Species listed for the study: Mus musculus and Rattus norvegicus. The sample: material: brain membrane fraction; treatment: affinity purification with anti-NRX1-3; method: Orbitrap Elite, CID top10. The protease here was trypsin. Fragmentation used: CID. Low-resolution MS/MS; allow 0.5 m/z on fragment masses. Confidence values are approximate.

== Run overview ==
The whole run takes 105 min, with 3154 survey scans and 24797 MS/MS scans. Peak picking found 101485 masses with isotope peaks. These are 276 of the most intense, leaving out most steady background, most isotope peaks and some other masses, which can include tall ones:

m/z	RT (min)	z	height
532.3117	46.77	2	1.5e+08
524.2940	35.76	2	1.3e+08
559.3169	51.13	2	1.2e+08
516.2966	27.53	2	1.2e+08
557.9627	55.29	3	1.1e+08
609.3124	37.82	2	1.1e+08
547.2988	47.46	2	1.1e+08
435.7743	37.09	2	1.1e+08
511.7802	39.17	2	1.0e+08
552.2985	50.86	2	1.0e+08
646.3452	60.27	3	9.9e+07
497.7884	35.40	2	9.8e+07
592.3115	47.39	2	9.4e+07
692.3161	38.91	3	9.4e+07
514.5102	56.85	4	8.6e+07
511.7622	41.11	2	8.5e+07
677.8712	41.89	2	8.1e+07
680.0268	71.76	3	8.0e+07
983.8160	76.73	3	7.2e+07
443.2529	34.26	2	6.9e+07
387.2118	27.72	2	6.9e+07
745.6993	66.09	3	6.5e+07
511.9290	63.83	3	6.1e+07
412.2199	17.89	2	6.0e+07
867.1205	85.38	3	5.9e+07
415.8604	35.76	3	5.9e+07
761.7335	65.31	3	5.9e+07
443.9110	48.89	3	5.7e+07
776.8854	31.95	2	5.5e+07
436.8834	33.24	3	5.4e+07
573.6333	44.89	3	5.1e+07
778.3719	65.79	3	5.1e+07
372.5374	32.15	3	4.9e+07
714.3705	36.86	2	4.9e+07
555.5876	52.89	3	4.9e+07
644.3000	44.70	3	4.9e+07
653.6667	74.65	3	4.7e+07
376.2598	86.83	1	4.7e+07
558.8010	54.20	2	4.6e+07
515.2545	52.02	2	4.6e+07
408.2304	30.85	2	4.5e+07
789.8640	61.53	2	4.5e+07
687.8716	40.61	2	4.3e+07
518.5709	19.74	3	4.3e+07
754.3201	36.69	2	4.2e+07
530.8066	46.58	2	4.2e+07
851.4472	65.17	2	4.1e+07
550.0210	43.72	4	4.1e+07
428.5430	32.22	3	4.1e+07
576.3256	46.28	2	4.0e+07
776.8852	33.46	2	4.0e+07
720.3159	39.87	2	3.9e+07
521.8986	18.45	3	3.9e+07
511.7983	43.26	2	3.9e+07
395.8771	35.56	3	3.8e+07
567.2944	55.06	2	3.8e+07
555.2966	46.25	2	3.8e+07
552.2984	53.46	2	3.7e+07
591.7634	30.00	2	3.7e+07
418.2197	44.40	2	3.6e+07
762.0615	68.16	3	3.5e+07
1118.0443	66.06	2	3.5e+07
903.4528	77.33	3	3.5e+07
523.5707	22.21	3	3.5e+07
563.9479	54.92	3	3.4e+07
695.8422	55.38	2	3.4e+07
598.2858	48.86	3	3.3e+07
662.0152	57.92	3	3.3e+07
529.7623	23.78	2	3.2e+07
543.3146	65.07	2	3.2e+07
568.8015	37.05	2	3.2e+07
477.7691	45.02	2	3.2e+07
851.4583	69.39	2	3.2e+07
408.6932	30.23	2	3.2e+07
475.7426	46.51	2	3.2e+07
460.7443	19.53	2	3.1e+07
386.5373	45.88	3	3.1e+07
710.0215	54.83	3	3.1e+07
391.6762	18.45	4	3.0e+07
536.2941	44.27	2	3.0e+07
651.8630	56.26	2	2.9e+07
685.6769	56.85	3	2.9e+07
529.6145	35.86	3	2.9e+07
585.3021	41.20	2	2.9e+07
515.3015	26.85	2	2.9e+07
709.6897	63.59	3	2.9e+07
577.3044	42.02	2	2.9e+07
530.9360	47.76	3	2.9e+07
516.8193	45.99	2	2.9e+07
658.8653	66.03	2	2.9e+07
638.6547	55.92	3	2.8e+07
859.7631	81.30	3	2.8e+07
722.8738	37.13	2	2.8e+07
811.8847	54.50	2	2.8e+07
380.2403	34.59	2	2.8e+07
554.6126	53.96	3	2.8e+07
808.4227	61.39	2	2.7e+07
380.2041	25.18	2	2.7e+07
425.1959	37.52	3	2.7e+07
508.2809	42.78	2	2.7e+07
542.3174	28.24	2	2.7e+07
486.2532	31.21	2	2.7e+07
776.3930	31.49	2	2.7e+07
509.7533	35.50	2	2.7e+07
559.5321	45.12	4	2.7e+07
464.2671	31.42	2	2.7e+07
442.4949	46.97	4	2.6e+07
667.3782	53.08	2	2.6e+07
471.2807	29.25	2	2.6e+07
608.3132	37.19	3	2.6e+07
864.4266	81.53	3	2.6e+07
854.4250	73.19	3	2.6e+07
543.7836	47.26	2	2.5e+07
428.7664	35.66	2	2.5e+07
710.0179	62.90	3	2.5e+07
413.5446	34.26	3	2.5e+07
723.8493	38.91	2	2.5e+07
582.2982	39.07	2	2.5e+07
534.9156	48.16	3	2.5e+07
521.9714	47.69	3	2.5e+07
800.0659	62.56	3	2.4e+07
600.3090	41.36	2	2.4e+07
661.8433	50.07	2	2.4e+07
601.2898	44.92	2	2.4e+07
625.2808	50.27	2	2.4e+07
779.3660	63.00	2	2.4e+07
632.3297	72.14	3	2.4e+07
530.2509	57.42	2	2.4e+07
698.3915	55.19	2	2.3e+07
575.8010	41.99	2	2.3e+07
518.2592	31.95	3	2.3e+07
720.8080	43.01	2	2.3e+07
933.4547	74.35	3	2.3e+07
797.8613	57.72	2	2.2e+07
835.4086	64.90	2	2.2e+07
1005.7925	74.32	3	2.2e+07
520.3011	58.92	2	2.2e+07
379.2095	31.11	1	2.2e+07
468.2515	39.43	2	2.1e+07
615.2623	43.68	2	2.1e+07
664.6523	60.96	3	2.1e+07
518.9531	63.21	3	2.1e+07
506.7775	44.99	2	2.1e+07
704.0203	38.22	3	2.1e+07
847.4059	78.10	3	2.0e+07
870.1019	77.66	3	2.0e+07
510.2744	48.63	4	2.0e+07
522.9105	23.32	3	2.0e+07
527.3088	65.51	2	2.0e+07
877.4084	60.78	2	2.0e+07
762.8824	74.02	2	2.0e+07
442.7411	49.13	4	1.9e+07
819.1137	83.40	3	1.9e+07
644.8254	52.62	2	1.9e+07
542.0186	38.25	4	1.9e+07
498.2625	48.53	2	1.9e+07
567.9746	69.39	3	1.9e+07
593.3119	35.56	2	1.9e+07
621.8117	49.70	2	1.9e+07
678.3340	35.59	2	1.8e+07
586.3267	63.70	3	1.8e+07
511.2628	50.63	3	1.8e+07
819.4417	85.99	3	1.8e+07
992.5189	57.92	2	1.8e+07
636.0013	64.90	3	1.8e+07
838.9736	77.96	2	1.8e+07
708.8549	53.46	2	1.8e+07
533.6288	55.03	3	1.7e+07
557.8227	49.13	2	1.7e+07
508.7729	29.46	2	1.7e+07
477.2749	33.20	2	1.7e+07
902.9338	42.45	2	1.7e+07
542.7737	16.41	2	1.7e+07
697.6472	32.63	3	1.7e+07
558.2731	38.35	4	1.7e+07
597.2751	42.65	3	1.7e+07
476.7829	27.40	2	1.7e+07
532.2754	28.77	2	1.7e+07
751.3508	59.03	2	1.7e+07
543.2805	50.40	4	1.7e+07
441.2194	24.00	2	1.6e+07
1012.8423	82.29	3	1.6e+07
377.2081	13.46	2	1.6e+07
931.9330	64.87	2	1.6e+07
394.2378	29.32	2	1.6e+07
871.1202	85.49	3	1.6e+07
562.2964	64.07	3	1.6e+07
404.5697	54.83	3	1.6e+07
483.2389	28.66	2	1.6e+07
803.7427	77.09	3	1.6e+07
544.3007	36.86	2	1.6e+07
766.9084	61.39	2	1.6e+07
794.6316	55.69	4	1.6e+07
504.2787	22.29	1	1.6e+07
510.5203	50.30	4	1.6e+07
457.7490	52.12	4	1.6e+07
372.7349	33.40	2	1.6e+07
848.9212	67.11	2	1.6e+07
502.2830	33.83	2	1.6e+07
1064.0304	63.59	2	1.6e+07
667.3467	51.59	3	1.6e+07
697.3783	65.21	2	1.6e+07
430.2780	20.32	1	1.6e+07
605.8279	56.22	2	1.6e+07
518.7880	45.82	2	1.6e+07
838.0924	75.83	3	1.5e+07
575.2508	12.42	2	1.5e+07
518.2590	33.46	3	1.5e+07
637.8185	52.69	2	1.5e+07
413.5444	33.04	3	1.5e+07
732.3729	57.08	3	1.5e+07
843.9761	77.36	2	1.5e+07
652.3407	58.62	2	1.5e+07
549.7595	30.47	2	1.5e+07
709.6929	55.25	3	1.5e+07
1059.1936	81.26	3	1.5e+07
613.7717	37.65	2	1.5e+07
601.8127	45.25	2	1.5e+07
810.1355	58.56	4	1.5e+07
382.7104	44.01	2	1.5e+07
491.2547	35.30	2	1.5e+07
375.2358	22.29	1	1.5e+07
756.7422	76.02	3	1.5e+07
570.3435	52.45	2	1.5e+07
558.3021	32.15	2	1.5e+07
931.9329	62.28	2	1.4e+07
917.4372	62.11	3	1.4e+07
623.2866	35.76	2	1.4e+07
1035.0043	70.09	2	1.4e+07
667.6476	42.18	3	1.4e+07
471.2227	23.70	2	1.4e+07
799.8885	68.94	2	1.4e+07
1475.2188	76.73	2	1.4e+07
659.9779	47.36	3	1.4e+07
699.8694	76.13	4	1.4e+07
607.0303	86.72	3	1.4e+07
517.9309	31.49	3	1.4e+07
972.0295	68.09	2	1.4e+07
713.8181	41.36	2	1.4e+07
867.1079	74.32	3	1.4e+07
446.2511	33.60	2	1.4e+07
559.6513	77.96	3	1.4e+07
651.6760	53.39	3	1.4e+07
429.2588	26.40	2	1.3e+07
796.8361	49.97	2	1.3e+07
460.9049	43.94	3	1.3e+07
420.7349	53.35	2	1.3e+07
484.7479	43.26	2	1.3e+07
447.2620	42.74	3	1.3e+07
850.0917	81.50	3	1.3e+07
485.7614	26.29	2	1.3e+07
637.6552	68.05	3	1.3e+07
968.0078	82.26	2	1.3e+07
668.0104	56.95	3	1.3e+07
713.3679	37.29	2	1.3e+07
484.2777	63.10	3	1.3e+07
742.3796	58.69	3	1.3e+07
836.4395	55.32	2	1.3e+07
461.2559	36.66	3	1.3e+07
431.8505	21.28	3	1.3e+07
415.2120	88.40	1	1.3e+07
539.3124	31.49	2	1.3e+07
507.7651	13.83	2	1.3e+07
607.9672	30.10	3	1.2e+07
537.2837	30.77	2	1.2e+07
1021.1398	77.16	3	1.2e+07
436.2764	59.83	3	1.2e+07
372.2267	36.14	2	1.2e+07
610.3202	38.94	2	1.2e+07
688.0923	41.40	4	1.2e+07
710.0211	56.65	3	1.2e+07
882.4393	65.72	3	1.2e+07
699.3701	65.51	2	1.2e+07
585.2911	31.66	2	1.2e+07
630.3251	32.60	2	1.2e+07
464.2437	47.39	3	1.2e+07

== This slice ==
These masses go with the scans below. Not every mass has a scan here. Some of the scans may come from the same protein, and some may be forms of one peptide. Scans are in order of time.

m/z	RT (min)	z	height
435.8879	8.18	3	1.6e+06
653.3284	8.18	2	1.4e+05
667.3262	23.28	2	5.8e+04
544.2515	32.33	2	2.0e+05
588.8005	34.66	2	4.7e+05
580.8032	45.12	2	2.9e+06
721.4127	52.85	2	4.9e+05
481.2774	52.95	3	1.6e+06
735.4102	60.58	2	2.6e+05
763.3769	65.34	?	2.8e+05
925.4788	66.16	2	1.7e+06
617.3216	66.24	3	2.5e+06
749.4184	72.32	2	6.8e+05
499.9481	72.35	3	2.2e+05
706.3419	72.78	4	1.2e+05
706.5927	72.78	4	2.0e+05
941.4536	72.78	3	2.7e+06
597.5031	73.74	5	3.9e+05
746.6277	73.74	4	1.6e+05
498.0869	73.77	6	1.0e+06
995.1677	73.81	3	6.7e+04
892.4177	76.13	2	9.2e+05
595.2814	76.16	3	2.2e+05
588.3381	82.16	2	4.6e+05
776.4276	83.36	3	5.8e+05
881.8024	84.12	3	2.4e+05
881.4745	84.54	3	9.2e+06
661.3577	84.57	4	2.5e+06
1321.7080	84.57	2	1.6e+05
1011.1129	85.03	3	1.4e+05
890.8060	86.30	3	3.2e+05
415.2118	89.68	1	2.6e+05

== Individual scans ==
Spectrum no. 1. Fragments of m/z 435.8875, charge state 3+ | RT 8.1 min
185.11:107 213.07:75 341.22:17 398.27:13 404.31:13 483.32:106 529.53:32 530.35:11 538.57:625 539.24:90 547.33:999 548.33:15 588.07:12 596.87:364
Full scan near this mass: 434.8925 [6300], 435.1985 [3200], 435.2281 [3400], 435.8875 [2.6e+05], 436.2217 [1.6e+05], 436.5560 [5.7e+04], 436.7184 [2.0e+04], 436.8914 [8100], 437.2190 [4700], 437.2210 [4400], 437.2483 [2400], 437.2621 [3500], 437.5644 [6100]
Sequence: IVQNC[Carbamidomethyl]GTEKEK - fairly high
Marked peaks: 185.11 -> a2, 213.07 -> b2, 341.22 -> b3, 483.32 -> y8++, 539.24 -> y9-NH3++, 547.33 -> y9++, 596.87 -> y10++

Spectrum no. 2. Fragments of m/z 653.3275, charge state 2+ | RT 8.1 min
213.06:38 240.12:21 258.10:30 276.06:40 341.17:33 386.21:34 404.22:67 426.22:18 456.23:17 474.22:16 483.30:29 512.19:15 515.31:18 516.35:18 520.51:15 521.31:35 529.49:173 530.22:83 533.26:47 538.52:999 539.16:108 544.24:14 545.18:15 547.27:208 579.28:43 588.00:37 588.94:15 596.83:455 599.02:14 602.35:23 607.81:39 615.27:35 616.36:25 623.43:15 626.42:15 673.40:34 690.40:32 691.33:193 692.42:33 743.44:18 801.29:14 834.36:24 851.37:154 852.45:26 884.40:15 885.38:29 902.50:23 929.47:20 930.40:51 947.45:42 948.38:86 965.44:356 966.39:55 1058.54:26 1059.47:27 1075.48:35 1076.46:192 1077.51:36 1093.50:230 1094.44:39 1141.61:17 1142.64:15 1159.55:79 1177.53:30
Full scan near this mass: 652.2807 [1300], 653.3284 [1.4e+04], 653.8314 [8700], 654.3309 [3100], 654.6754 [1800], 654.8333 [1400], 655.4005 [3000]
Same neutral mass as scan 1, in a different charge state and at about the same time. Shared peaks include that scan's b2, b3, y8++, y9++ and y10++.
Sequence: IVQNC[Carbamidomethyl]GTEKEK - high
Marked peaks: 213.06 -> b2, 258.10 -> y2-H2O, 276.06 -> y2, 341.17 -> b3, 386.21 -> y3-H2O, 404.22 -> y3, 483.30 -> y8++, 533.26 -> y4, 538.52 -> y9-H2O++, 547.27 -> y9++, 596.83 -> y10++, 615.27 -> b5, 673.40 -> y6-H2O, 691.33 -> y6, 692.42 -> y6 isotope, 834.36 -> y7-NH3, 851.37 -> y7, 852.45 -> y7 isotope, 884.40 -> b8-H2O, 885.38 -> b8-NH3, 902.50 -> b8, 947.45 -> y8-H2O, 948.38 -> y8-NH3, 965.44 -> y8, 966.39 -> y8 isotope, 1075.48 -> y9-H2O, 1076.46 -> y9-NH3, 1077.51 -> y9-NH3 isotope, 1093.50 -> y9, 1094.44 -> y9 isotope, 1159.55 -> b10

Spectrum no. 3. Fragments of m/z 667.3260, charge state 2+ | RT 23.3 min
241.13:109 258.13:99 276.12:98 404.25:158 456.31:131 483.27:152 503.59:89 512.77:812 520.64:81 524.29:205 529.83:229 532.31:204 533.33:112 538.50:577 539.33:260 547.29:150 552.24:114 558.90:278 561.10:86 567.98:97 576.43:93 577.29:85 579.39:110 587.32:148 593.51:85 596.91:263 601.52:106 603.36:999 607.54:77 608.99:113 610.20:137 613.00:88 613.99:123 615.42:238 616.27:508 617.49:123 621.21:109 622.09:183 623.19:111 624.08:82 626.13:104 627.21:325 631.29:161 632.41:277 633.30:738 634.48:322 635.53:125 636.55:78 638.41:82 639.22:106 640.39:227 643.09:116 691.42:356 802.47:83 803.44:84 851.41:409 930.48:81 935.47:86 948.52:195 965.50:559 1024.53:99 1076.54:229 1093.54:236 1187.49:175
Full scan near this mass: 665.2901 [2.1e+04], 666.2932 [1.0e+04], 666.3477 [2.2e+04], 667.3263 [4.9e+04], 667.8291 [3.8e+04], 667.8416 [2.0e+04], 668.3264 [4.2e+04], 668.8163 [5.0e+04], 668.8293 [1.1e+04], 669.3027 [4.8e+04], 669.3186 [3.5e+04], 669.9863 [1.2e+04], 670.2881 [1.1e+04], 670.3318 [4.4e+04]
Compared with scan 1, the neutral mass is about 28.00 Da heavier. Recurring here: that scan's y9++ and y10++. Moved by the same mass: that scan's b2 to 241.13.
Sequence: [Formyl]-IVQNC[Carbamidomethyl]GTEKEK - fairly high
Marked peaks: 241.13 -> b2, 276.12 -> y2, 404.25 -> y3, 483.27 -> b4, 533.33 -> y4, 538.50 -> y9-H2O++, 547.29 -> y9++, 596.91 -> y10++, 691.42 -> y6, 851.41 -> y7, 930.48 -> b8, 965.50 -> y8, 1076.54 -> y9-NH3, 1093.54 -> y9, 1187.49 -> b10

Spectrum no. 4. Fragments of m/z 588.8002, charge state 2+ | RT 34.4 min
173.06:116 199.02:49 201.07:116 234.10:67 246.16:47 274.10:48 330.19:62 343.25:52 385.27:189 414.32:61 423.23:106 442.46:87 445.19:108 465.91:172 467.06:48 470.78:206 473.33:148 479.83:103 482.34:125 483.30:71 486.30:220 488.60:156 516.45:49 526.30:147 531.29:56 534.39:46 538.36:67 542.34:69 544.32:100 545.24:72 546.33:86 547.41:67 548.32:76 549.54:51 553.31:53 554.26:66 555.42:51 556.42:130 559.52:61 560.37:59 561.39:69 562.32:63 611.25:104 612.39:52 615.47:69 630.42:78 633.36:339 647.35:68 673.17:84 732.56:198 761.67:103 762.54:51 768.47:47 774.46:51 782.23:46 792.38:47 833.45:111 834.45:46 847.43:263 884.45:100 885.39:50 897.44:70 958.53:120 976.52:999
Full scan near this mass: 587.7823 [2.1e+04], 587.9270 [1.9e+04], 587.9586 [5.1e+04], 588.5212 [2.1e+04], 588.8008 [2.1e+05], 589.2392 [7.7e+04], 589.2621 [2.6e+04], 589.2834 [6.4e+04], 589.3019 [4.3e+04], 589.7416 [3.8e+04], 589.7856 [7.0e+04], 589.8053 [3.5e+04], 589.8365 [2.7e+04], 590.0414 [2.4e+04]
Sequence: TVEDVM[Oxidation]TPLR - high
Marked peaks: 173.06 -> a2, 201.07 -> b2, 330.19 -> b3, 385.27 -> y3, 445.19 -> b4, 479.83 -> y8-H2O++, 486.30 -> y4, 526.30 -> b5-H2O, 538.36 -> y9++, 544.32 -> b5, 633.36 -> y5, 732.56 -> y6, 792.38 -> b7, 847.43 -> y7, 958.53 -> y8-H2O, 976.52 -> y8

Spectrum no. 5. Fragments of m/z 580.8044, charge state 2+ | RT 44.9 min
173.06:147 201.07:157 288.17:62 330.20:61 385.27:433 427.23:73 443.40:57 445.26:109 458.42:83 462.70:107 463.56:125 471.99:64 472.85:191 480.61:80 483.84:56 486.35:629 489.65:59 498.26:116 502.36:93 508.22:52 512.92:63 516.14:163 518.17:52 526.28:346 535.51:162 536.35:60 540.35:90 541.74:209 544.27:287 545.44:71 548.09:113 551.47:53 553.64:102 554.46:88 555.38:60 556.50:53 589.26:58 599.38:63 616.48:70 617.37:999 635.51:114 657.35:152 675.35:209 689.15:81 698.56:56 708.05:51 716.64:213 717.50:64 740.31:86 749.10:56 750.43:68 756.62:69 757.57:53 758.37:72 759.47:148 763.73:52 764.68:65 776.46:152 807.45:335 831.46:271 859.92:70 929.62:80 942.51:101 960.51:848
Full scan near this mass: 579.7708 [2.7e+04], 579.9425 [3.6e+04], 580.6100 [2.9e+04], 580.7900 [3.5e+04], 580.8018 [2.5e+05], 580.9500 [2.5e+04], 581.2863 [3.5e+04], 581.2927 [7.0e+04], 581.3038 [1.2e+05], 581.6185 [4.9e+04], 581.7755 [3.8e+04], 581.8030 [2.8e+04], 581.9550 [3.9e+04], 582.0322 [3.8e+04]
Against scan 4, this peptide measures about 15.99 Da lighter. The peaks in common include that scan's b2, b3, b4, b5, y3 and y4. Moved by the same mass: scan 4's b7 to 776.46, y5 to 617.37, y7 to 831.46, y8 to 960.51.
Sequence: TVEDVMTPLR - high
Marked peaks: 173.06 -> a2, 201.07 -> b2, 288.17 -> y2, 330.20 -> b3, 385.27 -> y3, 427.23 -> b4-H2O, 445.26 -> b4, 486.35 -> y4, 526.28 -> b5-H2O, 544.27 -> b5, 545.44 -> b5 isotope, 599.38 -> y5-H2O, 617.37 -> y5, 657.35 -> b6-H2O, 675.35 -> b6, 698.56 -> y6-H2O, 758.37 -> b7-H2O, 776.46 -> b7, 831.46 -> y7, 942.51 -> y8-H2O, 960.51 -> y8

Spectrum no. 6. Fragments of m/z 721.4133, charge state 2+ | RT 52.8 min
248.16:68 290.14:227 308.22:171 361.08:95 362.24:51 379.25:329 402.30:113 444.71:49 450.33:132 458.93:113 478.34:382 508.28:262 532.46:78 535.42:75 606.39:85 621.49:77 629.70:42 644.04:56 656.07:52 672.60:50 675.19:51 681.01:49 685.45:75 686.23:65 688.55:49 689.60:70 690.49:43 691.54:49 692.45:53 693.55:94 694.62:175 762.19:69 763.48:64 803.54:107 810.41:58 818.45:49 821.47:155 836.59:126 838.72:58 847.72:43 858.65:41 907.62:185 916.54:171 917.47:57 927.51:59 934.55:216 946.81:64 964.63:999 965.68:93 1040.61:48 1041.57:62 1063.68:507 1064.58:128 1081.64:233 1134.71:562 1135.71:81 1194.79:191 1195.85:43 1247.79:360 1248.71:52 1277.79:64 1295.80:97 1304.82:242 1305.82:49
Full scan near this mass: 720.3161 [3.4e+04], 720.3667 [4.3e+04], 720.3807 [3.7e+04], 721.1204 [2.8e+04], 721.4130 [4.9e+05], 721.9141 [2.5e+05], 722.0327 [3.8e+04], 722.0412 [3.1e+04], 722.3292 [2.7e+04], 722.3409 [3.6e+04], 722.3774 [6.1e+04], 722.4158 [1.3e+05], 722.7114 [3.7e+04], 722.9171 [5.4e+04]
Sequence: HGLAVGANTIFLTK - high
Marked peaks: 248.16 -> y2, 290.14 -> b3-H2O, 308.22 -> b3, 379.25 -> b4, 450.33 -> a5, 478.34 -> b5, 508.28 -> y4, 535.42 -> b6, 606.39 -> b7, 621.49 -> y5, 692.45 -> a8, 803.54 -> b9-H2O, 818.45 -> y7-H2O, 821.47 -> b9, 836.59 -> y7, 907.62 -> y8, 916.54 -> b10-H2O, 934.55 -> b10, 964.63 -> y9, 965.68 -> y9 isotope, 1063.68 -> y10, 1081.64 -> b11, 1134.71 -> y11, 1135.71 -> y11 isotope, 1194.79 -> b12, 1195.85 -> b12 isotope, 1247.79 -> y12, 1248.71 -> y12 isotope, 1277.79 -> b13-H2O, 1295.80 -> b13, 1304.82 -> y13, 1305.82 -> y13 isotope

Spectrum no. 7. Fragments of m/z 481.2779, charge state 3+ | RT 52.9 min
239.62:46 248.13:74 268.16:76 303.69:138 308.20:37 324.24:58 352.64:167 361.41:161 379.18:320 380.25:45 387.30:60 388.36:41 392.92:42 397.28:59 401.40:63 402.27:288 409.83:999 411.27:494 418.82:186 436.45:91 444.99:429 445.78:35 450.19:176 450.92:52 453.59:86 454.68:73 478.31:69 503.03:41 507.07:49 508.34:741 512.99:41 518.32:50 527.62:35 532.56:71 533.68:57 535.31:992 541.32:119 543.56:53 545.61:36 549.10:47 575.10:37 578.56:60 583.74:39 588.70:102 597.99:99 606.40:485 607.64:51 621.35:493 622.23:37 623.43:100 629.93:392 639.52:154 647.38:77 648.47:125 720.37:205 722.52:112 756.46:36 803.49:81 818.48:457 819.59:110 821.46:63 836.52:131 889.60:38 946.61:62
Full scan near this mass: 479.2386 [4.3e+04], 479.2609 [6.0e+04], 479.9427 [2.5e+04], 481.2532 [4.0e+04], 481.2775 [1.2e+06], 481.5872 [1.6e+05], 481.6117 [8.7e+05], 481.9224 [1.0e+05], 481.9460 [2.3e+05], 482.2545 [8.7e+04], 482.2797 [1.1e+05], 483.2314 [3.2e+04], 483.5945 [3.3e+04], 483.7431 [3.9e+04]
Same neutral mass as scan 6, at another charge and at about the same time. Shared peaks include scan 6's b5, b6, b7, b9, y2, y4, y5 and y7.
Sequence: HGLAVGANTIFLTK - high
Marked peaks: 239.62 -> b5++, 248.13 -> y2, 268.16 -> b6++, 303.69 -> b7++, 308.20 -> b3, 379.18 -> b4, 380.25 -> b4 isotope, 402.27 -> b9-H2O++, 411.27 -> b9++, 418.82 -> y7++, 478.31 -> b5, 508.34 -> y4, 535.31 -> b6, 541.32 -> b11++, 597.99 -> b12++, 606.40 -> b7, 621.35 -> y5, 622.23 -> y5 isotope, 639.52 -> b13-H2O++, 648.47 -> b13++, 720.37 -> b8, 722.52 -> y6, 803.49 -> b9-H2O, 821.46 -> b9, 836.52 -> y7

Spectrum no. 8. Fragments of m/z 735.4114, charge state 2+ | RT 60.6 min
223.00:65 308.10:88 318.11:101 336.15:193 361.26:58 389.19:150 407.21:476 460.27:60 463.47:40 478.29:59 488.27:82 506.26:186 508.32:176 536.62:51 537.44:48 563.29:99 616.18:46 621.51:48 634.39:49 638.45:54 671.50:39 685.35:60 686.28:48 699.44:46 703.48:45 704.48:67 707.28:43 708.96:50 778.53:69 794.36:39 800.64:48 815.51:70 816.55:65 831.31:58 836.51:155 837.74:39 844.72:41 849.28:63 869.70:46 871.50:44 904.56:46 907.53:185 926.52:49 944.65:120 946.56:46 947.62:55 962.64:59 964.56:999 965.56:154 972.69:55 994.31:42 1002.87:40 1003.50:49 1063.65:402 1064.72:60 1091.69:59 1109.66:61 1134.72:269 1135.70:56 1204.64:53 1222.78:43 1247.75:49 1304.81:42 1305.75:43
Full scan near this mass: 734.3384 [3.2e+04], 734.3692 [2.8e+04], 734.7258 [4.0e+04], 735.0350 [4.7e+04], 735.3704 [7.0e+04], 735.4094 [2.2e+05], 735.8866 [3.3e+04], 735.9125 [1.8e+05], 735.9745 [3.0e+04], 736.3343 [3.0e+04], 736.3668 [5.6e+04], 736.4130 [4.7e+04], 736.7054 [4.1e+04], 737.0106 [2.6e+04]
Relative to scan 6, this peptide measures about 28.00 Da heavier. The peaks in common include scan 6's y5, y7, y8, y9, y10, y11, y12 and y13. Moved by the same mass: scan 6's b3 to 336.15, b4 to 407.21, b5 to 506.26, b6 to 563.29, b7 to 634.39.
Sequence: [Formyl]-HGLAVGANTIFLTK - fairly high
Marked peaks: 223.00 -> b2, 308.10 -> a3, 318.11 -> b3-H2O, 336.15 -> b3, 361.26 -> y3, 389.19 -> b4-H2O, 407.21 -> b4, 478.29 -> a5, 488.27 -> b5-H2O, 506.26 -> b5, 508.32 -> y4, 563.29 -> b6, 621.51 -> y5, 634.39 -> b7, 704.48 -> y6-H2O, 836.51 -> y7, 849.28 -> b9, 907.53 -> y8, 944.65 -> b10-H2O, 946.56 -> y9-H2O, 947.62 -> y9-NH3, 962.64 -> b10, 964.56 -> y9, 965.56 -> y9 isotope, 1063.65 -> y10, 1064.72 -> y10 isotope, 1091.69 -> b11-H2O, 1109.66 -> b11, 1134.72 -> y11, 1135.70 -> y11 isotope, 1204.64 -> b12-H2O, 1222.78 -> b12, 1247.75 -> y12, 1304.81 -> y13, 1305.75 -> b13-H2O

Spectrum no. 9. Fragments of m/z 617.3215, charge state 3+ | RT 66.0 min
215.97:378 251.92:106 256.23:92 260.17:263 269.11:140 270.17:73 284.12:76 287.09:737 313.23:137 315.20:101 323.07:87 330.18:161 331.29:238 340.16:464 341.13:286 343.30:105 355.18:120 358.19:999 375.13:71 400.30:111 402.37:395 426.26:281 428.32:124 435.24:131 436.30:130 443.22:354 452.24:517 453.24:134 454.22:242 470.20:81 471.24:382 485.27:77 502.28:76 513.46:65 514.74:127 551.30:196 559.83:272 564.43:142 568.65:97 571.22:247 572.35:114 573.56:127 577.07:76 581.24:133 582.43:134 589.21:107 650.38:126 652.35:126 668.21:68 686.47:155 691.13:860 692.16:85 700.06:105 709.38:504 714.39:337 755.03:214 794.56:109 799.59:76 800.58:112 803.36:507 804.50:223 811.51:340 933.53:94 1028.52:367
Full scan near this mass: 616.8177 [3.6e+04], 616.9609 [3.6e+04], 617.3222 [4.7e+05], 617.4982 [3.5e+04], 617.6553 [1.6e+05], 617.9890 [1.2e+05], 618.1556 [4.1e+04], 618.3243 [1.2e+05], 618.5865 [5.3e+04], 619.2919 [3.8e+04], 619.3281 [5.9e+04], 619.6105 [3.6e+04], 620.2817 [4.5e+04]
Sequence: LLDC[Carbamidomethyl]VLGQEIGTVYNR - high
Marked peaks: 355.18 -> y6++, 435.24 -> y3-NH3, 452.24 -> y3, 453.24 -> y3 isotope, 485.27 -> b4-NH3, 502.28 -> b4, 514.74 -> b9++, 551.30 -> y4, 568.65 -> y10++, 571.22 -> b10++, 650.38 -> b12++, 652.35 -> y5, 691.13 -> b13-H2O++, 700.06 -> b13++, 709.38 -> y6, 714.39 -> b6, 755.03 -> y13++, 933.53 -> y8-H2O, 1028.52 -> b9

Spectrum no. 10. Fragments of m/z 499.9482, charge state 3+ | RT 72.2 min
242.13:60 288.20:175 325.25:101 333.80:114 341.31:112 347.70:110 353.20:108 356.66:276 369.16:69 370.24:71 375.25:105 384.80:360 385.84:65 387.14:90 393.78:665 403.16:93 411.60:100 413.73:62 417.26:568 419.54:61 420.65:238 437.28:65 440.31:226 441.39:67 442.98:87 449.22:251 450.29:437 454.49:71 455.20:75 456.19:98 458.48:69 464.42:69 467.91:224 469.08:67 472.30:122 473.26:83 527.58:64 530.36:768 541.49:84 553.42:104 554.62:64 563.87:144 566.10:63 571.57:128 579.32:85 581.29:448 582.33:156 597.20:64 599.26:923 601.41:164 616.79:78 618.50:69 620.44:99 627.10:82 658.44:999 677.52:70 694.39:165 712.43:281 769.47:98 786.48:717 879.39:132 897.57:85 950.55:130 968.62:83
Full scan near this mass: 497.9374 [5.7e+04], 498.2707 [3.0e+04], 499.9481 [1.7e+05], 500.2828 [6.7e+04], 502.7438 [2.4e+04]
Sequence: EELNIIQGALELR - high
Marked peaks: 288.20 -> y2, 347.70 -> b6-H2O++, 356.66 -> b6++, 384.80 -> y7-H2O++, 393.78 -> y7++, 417.26 -> y3, 440.31 -> b8-H2O++, 449.22 -> b8++, 450.29 -> y8++, 530.36 -> y4, 541.49 -> b10++, 563.87 -> y10++, 581.29 -> b5-H2O, 599.26 -> b5, 601.41 -> y5, 620.44 -> y11++, 658.44 -> y6, 694.39 -> b6-H2O, 712.43 -> b6, 769.47 -> y7-NH3, 786.48 -> y7, 897.57 -> b8, 950.55 -> b9-H2O, 968.62 -> b9

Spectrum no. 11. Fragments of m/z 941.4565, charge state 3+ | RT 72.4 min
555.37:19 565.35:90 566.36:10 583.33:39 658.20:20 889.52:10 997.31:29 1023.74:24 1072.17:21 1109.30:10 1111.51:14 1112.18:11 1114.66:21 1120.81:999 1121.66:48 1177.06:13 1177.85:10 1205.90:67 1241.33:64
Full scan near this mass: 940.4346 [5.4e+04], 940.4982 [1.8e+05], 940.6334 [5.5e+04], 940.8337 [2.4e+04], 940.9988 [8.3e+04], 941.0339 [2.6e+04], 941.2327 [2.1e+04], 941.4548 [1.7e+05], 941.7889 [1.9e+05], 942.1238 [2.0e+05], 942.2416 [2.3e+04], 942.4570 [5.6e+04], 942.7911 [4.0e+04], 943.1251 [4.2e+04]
Sequence: GGAGVAGLPPPPWAETTWIYHDGEDTK - low
Marked peaks: 565.35 -> b8-H2O, 566.36 -> b8-H2O isotope, 583.33 -> b8, 1023.74 -> y17++, 1072.17 -> y18++, 1120.81 -> y19++, 1205.90 -> y21++, 1241.33 -> y22++

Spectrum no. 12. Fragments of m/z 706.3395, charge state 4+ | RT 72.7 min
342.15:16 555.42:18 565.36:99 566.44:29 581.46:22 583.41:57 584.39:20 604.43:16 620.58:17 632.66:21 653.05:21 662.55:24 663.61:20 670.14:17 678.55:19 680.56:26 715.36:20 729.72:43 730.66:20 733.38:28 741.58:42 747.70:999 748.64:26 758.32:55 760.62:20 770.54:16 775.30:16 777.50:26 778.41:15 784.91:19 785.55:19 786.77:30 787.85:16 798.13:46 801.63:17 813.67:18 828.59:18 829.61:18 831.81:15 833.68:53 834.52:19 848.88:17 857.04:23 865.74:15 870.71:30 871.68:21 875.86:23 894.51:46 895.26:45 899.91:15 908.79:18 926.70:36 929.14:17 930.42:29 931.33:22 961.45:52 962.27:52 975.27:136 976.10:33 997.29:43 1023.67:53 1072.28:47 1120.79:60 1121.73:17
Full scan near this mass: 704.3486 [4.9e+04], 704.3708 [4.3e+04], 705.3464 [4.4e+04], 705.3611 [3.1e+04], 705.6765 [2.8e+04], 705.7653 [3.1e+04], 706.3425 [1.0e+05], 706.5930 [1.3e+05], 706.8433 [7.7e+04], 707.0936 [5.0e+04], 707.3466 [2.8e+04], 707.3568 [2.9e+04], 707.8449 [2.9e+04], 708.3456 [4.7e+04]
Sequence: GGAGVAGLPPPPWAETTWIYHDGEDTK - fairly high
Marked peaks: 565.36 -> b8-H2O, 566.44 -> b8-H2O isotope, 583.41 -> b8, 584.39 -> b8 isotope, 680.56 -> b9, 747.70 -> y19+++, 777.50 -> b10, 778.41 -> b10 isotope, 926.70 -> y15++, 975.27 -> y16++, 1023.67 -> y17++, 1072.28 -> y18++, 1120.79 -> y19++

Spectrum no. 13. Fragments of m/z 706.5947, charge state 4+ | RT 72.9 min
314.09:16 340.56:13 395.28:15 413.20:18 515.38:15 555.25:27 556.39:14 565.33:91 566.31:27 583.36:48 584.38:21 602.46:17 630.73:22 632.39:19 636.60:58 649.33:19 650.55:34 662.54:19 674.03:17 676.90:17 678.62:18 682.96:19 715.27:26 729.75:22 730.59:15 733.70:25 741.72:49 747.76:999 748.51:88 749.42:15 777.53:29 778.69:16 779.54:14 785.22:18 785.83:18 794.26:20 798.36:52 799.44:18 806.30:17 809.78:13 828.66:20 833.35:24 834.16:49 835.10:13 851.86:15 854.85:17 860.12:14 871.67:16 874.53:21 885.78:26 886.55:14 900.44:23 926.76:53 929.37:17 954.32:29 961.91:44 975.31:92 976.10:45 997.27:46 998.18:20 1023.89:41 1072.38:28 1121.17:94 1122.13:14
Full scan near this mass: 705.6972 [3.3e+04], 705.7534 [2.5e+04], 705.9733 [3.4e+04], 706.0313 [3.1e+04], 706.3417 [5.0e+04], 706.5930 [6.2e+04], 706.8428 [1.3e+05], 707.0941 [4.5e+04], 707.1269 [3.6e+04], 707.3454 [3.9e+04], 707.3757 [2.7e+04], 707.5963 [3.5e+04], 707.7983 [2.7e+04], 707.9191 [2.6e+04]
Sequence: GGAGVAGLPPPPWAETTWIYHDGEDTK with an M+1 precursor - fairly high
Marked peaks: 565.33 -> b8-H2O, 566.31 -> b8-H2O isotope, 583.36 -> b8, 584.38 -> b8 isotope, 747.76 -> y19+++, 777.53 -> b10, 778.69 -> b10 isotope, 833.35 -> y14++, 874.53 -> b11, 975.31 -> y16++

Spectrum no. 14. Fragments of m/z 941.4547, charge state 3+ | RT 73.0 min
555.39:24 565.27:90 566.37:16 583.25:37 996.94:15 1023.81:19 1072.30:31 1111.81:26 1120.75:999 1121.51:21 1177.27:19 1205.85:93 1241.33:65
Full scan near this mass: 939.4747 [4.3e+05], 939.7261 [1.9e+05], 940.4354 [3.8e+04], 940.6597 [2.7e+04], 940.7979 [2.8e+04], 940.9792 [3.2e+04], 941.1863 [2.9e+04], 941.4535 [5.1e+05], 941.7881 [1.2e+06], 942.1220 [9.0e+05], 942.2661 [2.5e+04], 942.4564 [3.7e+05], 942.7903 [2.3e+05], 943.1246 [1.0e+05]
Same neutral mass as scan 12, at another charge and at about the same time. The peaks in common include that scan's b8, y18++ and y19++.
Sequence: GGAGVAGLPPPPWAETTWIYHDGEDTK - low
Marked peaks: 555.39 -> a8, 565.27 -> b8-H2O, 566.37 -> b8-H2O isotope, 583.25 -> b8, 1072.30 -> y18++, 1120.75 -> y19++, 1205.85 -> y21++, 1241.33 -> y22++

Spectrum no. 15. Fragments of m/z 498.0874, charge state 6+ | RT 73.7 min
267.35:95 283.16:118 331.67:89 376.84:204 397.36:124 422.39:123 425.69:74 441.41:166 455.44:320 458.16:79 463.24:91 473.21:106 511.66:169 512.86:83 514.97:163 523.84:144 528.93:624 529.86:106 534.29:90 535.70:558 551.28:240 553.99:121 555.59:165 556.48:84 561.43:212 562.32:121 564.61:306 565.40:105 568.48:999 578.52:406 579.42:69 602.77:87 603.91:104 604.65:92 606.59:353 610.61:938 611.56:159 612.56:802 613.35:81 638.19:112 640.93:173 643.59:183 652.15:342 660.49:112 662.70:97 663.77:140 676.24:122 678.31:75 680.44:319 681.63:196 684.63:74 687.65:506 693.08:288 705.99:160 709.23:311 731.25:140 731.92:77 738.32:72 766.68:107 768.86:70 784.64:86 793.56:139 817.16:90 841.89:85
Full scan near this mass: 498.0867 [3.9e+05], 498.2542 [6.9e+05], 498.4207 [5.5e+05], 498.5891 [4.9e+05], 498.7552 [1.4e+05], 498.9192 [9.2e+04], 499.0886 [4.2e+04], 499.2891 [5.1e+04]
Sequence: FYNHPLHFVFNDTKLDAMLEEFKK - high
Marked peaks: 283.16 -> a2, 422.39 -> y3, 455.44 -> b7++, 528.93 -> b8++, 534.29 -> y4-NH3 or a4, 551.28 -> y4, 578.52 -> b9++, 610.61 -> y15+++, 612.56 -> y10++, 652.15 -> b10++, 680.44 -> y5, 687.65 -> b17+++, 709.23 -> b11++, 738.32 -> y18+++, 766.68 -> b12++, 768.86 -> b19+++, 784.64 -> y13++, 793.56 -> y6, 817.16 -> b13++

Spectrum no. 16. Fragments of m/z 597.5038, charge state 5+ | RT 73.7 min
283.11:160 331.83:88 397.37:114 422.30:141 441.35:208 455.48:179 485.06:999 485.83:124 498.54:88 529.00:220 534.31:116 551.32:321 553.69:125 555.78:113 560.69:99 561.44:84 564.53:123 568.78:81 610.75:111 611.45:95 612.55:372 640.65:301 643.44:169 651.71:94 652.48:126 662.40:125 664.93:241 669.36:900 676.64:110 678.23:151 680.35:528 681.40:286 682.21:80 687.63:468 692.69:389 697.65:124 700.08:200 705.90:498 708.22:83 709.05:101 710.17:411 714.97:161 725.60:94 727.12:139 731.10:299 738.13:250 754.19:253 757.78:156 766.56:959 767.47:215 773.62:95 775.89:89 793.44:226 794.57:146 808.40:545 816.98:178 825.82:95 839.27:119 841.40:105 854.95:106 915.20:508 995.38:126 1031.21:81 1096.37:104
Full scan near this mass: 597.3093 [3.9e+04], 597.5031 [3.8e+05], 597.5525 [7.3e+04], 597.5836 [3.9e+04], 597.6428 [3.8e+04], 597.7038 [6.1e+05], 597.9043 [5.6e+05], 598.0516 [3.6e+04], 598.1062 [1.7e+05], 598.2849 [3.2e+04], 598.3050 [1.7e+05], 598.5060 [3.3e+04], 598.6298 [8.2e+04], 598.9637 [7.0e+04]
The same neutral mass as scan 15, in a different charge state and at about the same time. Shared peaks include that scan's b12++, b13++, b17+++, y3, y4, y5, y6 and y10++.
Sequence: FYNHPLHFVFNDTKLDAMLEEFKK - high
Marked peaks: 283.11 -> a2, 397.37 -> y6++ or a3, 422.30 -> y3, 455.48 -> b7++, 485.06 -> y12+++, 529.00 -> b8++, 534.31 -> y4-NH3 or a4, 551.32 -> y4, 612.55 -> y10++, 680.35 -> y5, 681.40 -> y5 isotope, 687.63 -> b17+++, 692.69 -> y17+++, 709.05 -> b11++, 727.12 -> y12++, 766.56 -> b12++, 793.44 -> y6, 794.57 -> y6 isotope, 816.98 -> b13++, 841.40 -> y14++, 915.20 -> y15++, 995.38 -> y8 or b16++, 1096.37 -> b18++

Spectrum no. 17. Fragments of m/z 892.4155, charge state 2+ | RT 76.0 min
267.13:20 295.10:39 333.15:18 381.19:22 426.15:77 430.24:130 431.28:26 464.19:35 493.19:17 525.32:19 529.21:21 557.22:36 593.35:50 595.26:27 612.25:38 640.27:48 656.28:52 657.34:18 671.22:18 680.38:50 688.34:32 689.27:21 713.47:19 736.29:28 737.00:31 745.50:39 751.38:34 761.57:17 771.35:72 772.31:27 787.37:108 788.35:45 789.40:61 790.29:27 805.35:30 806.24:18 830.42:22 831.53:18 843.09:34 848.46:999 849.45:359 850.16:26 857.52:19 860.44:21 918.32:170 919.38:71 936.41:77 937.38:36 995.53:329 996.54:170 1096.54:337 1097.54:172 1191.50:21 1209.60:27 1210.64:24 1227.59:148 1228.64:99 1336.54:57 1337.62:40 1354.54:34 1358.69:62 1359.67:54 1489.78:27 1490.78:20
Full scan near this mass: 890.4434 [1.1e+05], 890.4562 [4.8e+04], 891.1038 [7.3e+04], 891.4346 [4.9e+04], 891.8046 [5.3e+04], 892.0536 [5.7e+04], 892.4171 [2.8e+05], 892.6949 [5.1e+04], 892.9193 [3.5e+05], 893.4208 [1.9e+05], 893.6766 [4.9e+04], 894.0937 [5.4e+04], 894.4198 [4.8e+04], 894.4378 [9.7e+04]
Sequence: FFMMMTFPASYPVSK - high
Marked peaks: 267.13 -> a2, 295.10 -> b2, 333.15 -> y3, 426.15 -> b3, 430.24 -> y4, 431.28 -> y4 isotope, 529.21 -> a4, 557.22 -> b4, 593.35 -> y5, 680.38 -> y6, 688.34 -> b5, 745.50 -> y13++, 751.38 -> y7, 771.35 -> b6-H2O, 789.40 -> b6, 790.29 -> b6 isotope, 830.42 -> y8-H2O, 848.46 -> y8, 849.45 -> y8 isotope, 918.32 -> b7-H2O, 936.41 -> b7, 937.38 -> b7 isotope, 995.53 -> y9, 996.54 -> y9 isotope, 1096.54 -> y10, 1097.54 -> y10 isotope, 1191.50 -> b10, 1209.60 -> y11-H2O, 1227.59 -> y11, 1228.64 -> y11 isotope, 1336.54 -> b11-H2O, 1337.62 -> b11-H2O isotope, 1354.54 -> b11, 1358.69 -> y12, 1359.67 -> y12 isotope, 1489.78 -> y13, 1490.78 -> y13 isotope

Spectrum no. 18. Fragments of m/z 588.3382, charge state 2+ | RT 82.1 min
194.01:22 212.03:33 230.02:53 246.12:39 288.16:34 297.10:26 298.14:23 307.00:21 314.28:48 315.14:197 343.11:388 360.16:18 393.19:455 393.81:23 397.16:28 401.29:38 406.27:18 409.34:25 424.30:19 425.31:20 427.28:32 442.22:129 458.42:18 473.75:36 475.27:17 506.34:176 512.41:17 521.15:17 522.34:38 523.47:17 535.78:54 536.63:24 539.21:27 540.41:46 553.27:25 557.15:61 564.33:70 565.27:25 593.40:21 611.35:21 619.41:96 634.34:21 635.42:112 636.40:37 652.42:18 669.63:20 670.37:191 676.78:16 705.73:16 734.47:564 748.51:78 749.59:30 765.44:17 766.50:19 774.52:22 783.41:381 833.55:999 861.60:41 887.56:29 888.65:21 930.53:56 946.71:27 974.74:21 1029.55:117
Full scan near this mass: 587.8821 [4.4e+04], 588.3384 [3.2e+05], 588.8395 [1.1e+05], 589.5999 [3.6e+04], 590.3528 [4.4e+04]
Sequence: [Formyl]-SNIVDLLFVK - medium; alternatively S[Formyl]NIVDLLFVK - very low
Same sequence; the site is what is uncertain.
Marked peaks (best match): 212.03 -> b2-H2O, 230.02 -> b2, 246.12 -> y2, 315.14 -> a3, 343.11 -> b3, 393.19 -> y3, 442.22 -> b4, 473.75 -> y8++, 506.34 -> y4, 539.21 -> b5-H2O, 557.15 -> b5, 619.41 -> y5, 670.37 -> b6, 734.47 -> y6, 765.44 -> b7-H2O, 783.41 -> b7, 833.55 -> y7, 930.53 -> b8, 946.71 -> y8, 1029.55 -> b9

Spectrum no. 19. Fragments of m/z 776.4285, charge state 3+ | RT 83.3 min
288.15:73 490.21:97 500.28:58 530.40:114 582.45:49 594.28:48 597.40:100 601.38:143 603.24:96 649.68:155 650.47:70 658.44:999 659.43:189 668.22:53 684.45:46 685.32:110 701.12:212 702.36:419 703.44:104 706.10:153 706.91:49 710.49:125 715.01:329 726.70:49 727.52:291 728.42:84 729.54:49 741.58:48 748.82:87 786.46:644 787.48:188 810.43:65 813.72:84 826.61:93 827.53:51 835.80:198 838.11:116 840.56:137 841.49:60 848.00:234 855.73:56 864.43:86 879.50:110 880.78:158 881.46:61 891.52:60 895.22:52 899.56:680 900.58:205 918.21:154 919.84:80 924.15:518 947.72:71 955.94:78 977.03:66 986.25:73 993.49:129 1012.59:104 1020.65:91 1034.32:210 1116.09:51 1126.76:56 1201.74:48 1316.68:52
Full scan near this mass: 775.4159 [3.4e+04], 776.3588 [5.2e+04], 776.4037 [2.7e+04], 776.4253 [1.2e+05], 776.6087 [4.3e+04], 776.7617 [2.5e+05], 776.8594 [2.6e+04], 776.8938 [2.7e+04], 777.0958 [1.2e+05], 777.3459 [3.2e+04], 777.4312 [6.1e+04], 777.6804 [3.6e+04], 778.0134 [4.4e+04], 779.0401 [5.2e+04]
Relative to scan 10, the neutral mass is about 829.44 Da heavier. Shared peaks include scan 10's y2, y4, y5, y6 and y7. Shifted by that mass, divided by the ion's charge: that scan's b8++ to 864.43 (b15++ here), b10++ to 955.94 (b17++ here).
Sequence: PYNDLVKEELNIIQGALELR - high
Marked peaks: 288.15 -> y2, 490.21 -> b4, 530.40 -> y4, 601.38 -> y5, 603.24 -> b5, 658.44 -> y6, 659.43 -> y6 isotope, 685.32 -> b6-NH3 or y12++, 702.36 -> b6, 703.44 -> b6 isotope, 706.10 -> b12-H2O++, 715.01 -> b12++, 786.46 -> y7, 787.48 -> y7 isotope, 813.72 -> y14++, 826.61 -> b14-H2O++, 835.80 -> b14++, 864.43 -> b15++, 881.46 -> y8-H2O, 899.56 -> y8, 900.58 -> y8 isotope, 919.84 -> y16++, 955.94 -> b17++, 977.03 -> y17++, 1012.59 -> y9, 1020.65 -> b18++, 1034.32 -> y18++, 1116.09 -> y19++, 1126.76 -> y10, 1201.74 -> b10

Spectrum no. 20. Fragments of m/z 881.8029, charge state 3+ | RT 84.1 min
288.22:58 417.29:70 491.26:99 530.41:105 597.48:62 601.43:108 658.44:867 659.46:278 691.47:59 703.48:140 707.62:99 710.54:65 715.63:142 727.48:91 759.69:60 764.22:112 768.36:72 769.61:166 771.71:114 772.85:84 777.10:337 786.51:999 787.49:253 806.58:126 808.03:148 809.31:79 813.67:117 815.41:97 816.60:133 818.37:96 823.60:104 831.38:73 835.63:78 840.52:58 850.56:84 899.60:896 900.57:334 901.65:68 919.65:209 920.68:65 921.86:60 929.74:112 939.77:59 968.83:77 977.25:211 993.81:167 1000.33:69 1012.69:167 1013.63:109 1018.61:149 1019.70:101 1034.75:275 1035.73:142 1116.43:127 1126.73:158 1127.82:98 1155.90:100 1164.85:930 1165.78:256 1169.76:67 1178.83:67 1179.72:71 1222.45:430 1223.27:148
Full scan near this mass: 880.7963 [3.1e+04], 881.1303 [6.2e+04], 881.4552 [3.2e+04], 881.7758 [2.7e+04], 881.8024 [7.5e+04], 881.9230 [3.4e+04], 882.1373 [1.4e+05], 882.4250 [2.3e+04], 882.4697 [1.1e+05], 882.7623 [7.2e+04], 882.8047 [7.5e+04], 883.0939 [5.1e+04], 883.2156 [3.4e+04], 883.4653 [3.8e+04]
Compared with scan 19, the neutral mass is about 316.12 Da heavier. Shared peaks include scan 19's y8, y9, y10, y14++, y16++, y17++, y18++ and y19++. Moved by the same mass, divided by the ion's charge: scan 19's b6 to 1018.61 (b9 here), b14++ to 993.81 (b17++ here), b18++ to 1178.83 (b21++ here).
Sequence: VTDPYN[Deamidated]DLVKEELNIIQGALELR - fairly high
Marked peaks: 417.29 -> y3, 530.41 -> y4, 601.43 -> y5, 658.44 -> y6, 659.46 -> y6 isotope, 691.47 -> b6, 759.69 -> b13++, 777.10 -> y20+++, 786.51 -> y7, 787.49 -> y7 isotope, 813.67 -> y14++, 815.41 -> y21+++, 816.60 -> b14++, 899.60 -> y8, 900.57 -> y8 isotope, 919.65 -> y16++, 929.74 -> b16++, 977.25 -> y17++, 993.81 -> b17++, 1012.69 -> y9, 1013.63 -> y9 isotope, 1018.61 -> b9, 1019.70 -> b9 isotope, 1034.75 -> y18++, 1116.43 -> y19++, 1126.73 -> y10, 1127.82 -> y10 isotope, 1164.85 -> y20++, 1169.76 -> b21-H2O++, 1178.83 -> b21++, 1222.45 -> y21++

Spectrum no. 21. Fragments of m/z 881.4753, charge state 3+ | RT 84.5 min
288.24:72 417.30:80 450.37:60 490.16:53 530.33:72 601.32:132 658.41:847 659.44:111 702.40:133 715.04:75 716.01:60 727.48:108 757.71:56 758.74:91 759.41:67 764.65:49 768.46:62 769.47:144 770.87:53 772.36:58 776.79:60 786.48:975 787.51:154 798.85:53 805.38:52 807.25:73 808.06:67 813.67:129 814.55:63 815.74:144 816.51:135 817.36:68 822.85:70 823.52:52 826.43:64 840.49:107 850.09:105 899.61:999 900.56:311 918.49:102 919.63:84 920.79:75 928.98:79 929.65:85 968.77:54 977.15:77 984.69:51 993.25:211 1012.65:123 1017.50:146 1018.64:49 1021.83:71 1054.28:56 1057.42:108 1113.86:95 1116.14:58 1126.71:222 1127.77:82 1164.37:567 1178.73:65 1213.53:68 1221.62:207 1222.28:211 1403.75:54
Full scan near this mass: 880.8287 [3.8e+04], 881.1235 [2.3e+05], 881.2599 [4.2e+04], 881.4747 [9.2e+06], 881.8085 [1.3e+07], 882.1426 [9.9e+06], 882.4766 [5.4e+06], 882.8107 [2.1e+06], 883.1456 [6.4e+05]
Relative to scan 20, this peptide measures about 0.98 Da lighter. Shared peaks include scan 20's y6, y7, y8, y9, y10, y14++, y17++ and y20++.
Sequence: VTDPYNDLVKEELNIIQGALELR - high
Marked peaks: 288.24 -> y2, 417.30 -> y3, 450.37 -> y8++, 530.33 -> y4, 601.32 -> y5, 658.41 -> y6, 659.44 -> y6 isotope, 702.40 -> b12++, 758.74 -> b13++, 768.46 -> y7-H2O, 769.47 -> y7-NH3, 786.48 -> y7, 787.51 -> y7 isotope, 805.38 -> b7, 813.67 -> y14++, 815.74 -> b14++, 899.61 -> y8, 900.56 -> y8 isotope, 918.49 -> b8, 928.98 -> b16++, 977.15 -> y17++, 993.25 -> b17++, 1012.65 -> y9, 1017.50 -> b9, 1018.64 -> b9 isotope, 1057.42 -> b19++, 1113.86 -> b20++, 1126.71 -> y10, 1127.77 -> y10 isotope, 1164.37 -> y20++, 1221.62 -> y21++, 1403.75 -> b12

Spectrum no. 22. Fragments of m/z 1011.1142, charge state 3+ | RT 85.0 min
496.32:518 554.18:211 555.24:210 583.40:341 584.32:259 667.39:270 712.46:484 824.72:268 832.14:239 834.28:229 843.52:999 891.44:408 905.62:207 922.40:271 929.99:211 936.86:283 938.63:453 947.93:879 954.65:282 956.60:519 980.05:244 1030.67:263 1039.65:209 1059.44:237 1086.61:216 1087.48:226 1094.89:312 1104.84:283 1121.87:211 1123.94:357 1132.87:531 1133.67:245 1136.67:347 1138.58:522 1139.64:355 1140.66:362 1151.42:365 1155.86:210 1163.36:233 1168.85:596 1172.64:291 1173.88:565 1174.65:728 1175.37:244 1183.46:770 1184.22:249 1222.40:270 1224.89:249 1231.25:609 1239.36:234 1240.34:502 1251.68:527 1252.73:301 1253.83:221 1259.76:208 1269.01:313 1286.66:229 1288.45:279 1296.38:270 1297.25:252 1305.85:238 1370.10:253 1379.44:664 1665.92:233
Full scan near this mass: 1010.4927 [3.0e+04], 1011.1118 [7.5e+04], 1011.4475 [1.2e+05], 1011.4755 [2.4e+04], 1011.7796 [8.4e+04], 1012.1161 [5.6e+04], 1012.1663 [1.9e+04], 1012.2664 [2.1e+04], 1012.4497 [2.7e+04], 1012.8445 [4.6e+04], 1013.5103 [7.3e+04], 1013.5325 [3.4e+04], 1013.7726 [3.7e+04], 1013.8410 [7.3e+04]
Sequence: DC[Carbamidomethyl]FMITGEAILDFNTMSEIMESGYTR - high
Marked peaks: 496.32 -> y4, 554.18 -> b4, 583.40 -> y5, 667.39 -> b5, 712.46 -> y6, 843.52 -> y7, 956.60 -> y8, 1030.67 -> y18-H2O++, 1039.65 -> y18++, 1132.87 -> y20++, 1138.58 -> b10, 1139.64 -> b10 isotope, 1172.64 -> y10, 1183.46 -> y21++, 1251.68 -> b11, 1252.73 -> b11 isotope, 1259.76 -> b22-H2O++, 1269.01 -> b22++, 1286.66 -> y11-NH3, 1296.38 -> y23-H2O++, 1665.92 -> y14

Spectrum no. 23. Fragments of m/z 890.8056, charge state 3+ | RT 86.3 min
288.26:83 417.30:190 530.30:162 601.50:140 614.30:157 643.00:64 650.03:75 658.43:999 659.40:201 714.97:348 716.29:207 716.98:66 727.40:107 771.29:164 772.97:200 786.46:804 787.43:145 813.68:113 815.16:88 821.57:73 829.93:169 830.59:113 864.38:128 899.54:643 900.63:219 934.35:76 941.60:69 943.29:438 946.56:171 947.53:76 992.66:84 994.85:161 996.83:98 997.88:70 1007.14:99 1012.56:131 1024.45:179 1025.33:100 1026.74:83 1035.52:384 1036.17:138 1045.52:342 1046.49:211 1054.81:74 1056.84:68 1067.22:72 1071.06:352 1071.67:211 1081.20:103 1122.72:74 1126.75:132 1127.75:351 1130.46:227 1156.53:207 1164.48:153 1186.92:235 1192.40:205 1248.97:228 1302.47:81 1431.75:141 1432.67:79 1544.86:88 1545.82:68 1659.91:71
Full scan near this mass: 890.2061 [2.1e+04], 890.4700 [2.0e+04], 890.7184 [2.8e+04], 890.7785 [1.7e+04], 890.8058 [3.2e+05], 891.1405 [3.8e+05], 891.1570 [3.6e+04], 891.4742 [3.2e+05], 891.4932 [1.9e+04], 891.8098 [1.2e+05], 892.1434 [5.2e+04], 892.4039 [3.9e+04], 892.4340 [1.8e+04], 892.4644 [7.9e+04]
Sequence: [Formyl]-VTDPYNDLVKEELNIIQGALELR - low; alternatively VT[Formyl]DPYNDLVKEELNIIQGALELR - very low
Same sequence; the site is what is uncertain.
Marked peaks (best match): 288.26 -> y2, 417.30 -> y3, 530.30 -> y4, 601.50 -> y5, 643.00 -> b11-H2O++, 658.43 -> y6, 659.40 -> y6 isotope, 716.29 -> b12++, 772.97 -> b13++, 786.46 -> y7, 787.43 -> y7 isotope, 813.68 -> y14++, 829.93 -> b14++, 899.54 -> y8, 900.63 -> y8 isotope, 943.29 -> b16++, 946.56 -> b8, 947.53 -> b8 isotope, 1007.14 -> b17++, 1012.56 -> y9, 1026.74 -> b18-H2O++, 1035.52 -> b18++, 1045.52 -> b9, 1046.49 -> b9 isotope, 1071.06 -> b19++, 1126.75 -> y10, 1127.75 -> b20++, 1156.53 -> b10-NH3, 1164.48 -> y20++, 1192.40 -> b21++, 1248.97 -> b22++, 1431.75 -> b12, 1432.67 -> b12 isotope, 1544.86 -> b13, 1545.82 -> b13 isotope

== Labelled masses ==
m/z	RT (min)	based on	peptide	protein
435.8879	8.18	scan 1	IVQNC[Carbamidomethyl]GTEKEK	Cnnm2
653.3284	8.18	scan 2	IVQNC[Carbamidomethyl]GTEKEK	Cnnm2
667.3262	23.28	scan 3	[Formyl]-IVQNC[Carbamidomethyl]GTEKEK	Cnnm2
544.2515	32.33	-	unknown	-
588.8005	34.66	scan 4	TVEDVM[Oxidation]TPLR	Cnnm2
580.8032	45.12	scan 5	TVEDVMTPLR	Cnnm2
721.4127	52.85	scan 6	HGLAVGANTIFLTK	Cnnm2
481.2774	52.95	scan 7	HGLAVGANTIFLTK	Cnnm2
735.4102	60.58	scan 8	[Formyl]-HGLAVGANTIFLTK	Cnnm2
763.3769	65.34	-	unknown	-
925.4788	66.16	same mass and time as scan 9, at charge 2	LLDC[Carbamidomethyl]VLGQEIGTVYNR	Cnnm2
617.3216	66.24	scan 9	LLDC[Carbamidomethyl]VLGQEIGTVYNR	Cnnm2
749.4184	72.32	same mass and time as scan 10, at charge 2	EELNIIQGALELR	Cnnm2 (or a close relative)
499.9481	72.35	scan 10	EELNIIQGALELR	Cnnm2 (or a close relative)
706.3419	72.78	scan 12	GGAGVAGLPPPPWAETTWIYHDGEDTK	Cnnm2
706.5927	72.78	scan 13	GGAGVAGLPPPPWAETTWIYHDGEDTK with an M+1 precursor	Cnnm2
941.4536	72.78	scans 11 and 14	GGAGVAGLPPPPWAETTWIYHDGEDTK (uncertain)	Cnnm2, if the peptide is right
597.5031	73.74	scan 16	FYNHPLHFVFNDTKLDAMLEEFKK	Cnnm2
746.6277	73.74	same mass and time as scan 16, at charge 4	FYNHPLHFVFNDTKLDAMLEEFKK	Cnnm2
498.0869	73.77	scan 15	FYNHPLHFVFNDTKLDAMLEEFKK	Cnnm2
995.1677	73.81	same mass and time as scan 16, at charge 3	FYNHPLHFVFNDTKLDAMLEEFKK	Cnnm2
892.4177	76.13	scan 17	FFMMMTFPASYPVSK	Cnnm2
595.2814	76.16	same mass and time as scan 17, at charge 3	FFMMMTFPASYPVSK	Cnnm2
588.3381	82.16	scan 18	[Formyl]-SNIVDLLFVK (site uncertain)	Cnnm2
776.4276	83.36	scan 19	PYNDLVKEELNIIQGALELR	Cnnm2
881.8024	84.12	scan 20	VTDPYN[Deamidated]DLVKEELNIIQGALELR	Cnnm2
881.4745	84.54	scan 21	VTDPYNDLVKEELNIIQGALELR	Cnnm2
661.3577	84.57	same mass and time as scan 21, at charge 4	VTDPYNDLVKEELNIIQGALELR	Cnnm2
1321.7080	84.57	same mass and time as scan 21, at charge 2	VTDPYNDLVKEELNIIQGALELR	Cnnm2
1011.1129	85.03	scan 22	DC[Carbamidomethyl]FMITGEAILDFNTMSEIMESGYTR	Cnnm2
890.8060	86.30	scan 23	[Formyl]-VTDPYNDLVKEELNIIQGALELR (only a guess)	Cnnm2, if the peptide is right
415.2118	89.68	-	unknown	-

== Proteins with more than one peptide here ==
- Scans 1, 2, 3, 4, 5, 6, 7, 8, 9, 10, 12, 13, 15, 16, 17, 18, 19, 20, 21 and 22: 12 peptides of Metal transporter CNNM2 (Cnnm2, Q3TWN3). These scans cover residues 216-242, 289-299, 367-411, 420-442, 445-480, 489-498 and 517-540 of its 875 residues. 1 of the peptides could also come from a close relative. Scans 11, 14 and 23 may belong here too.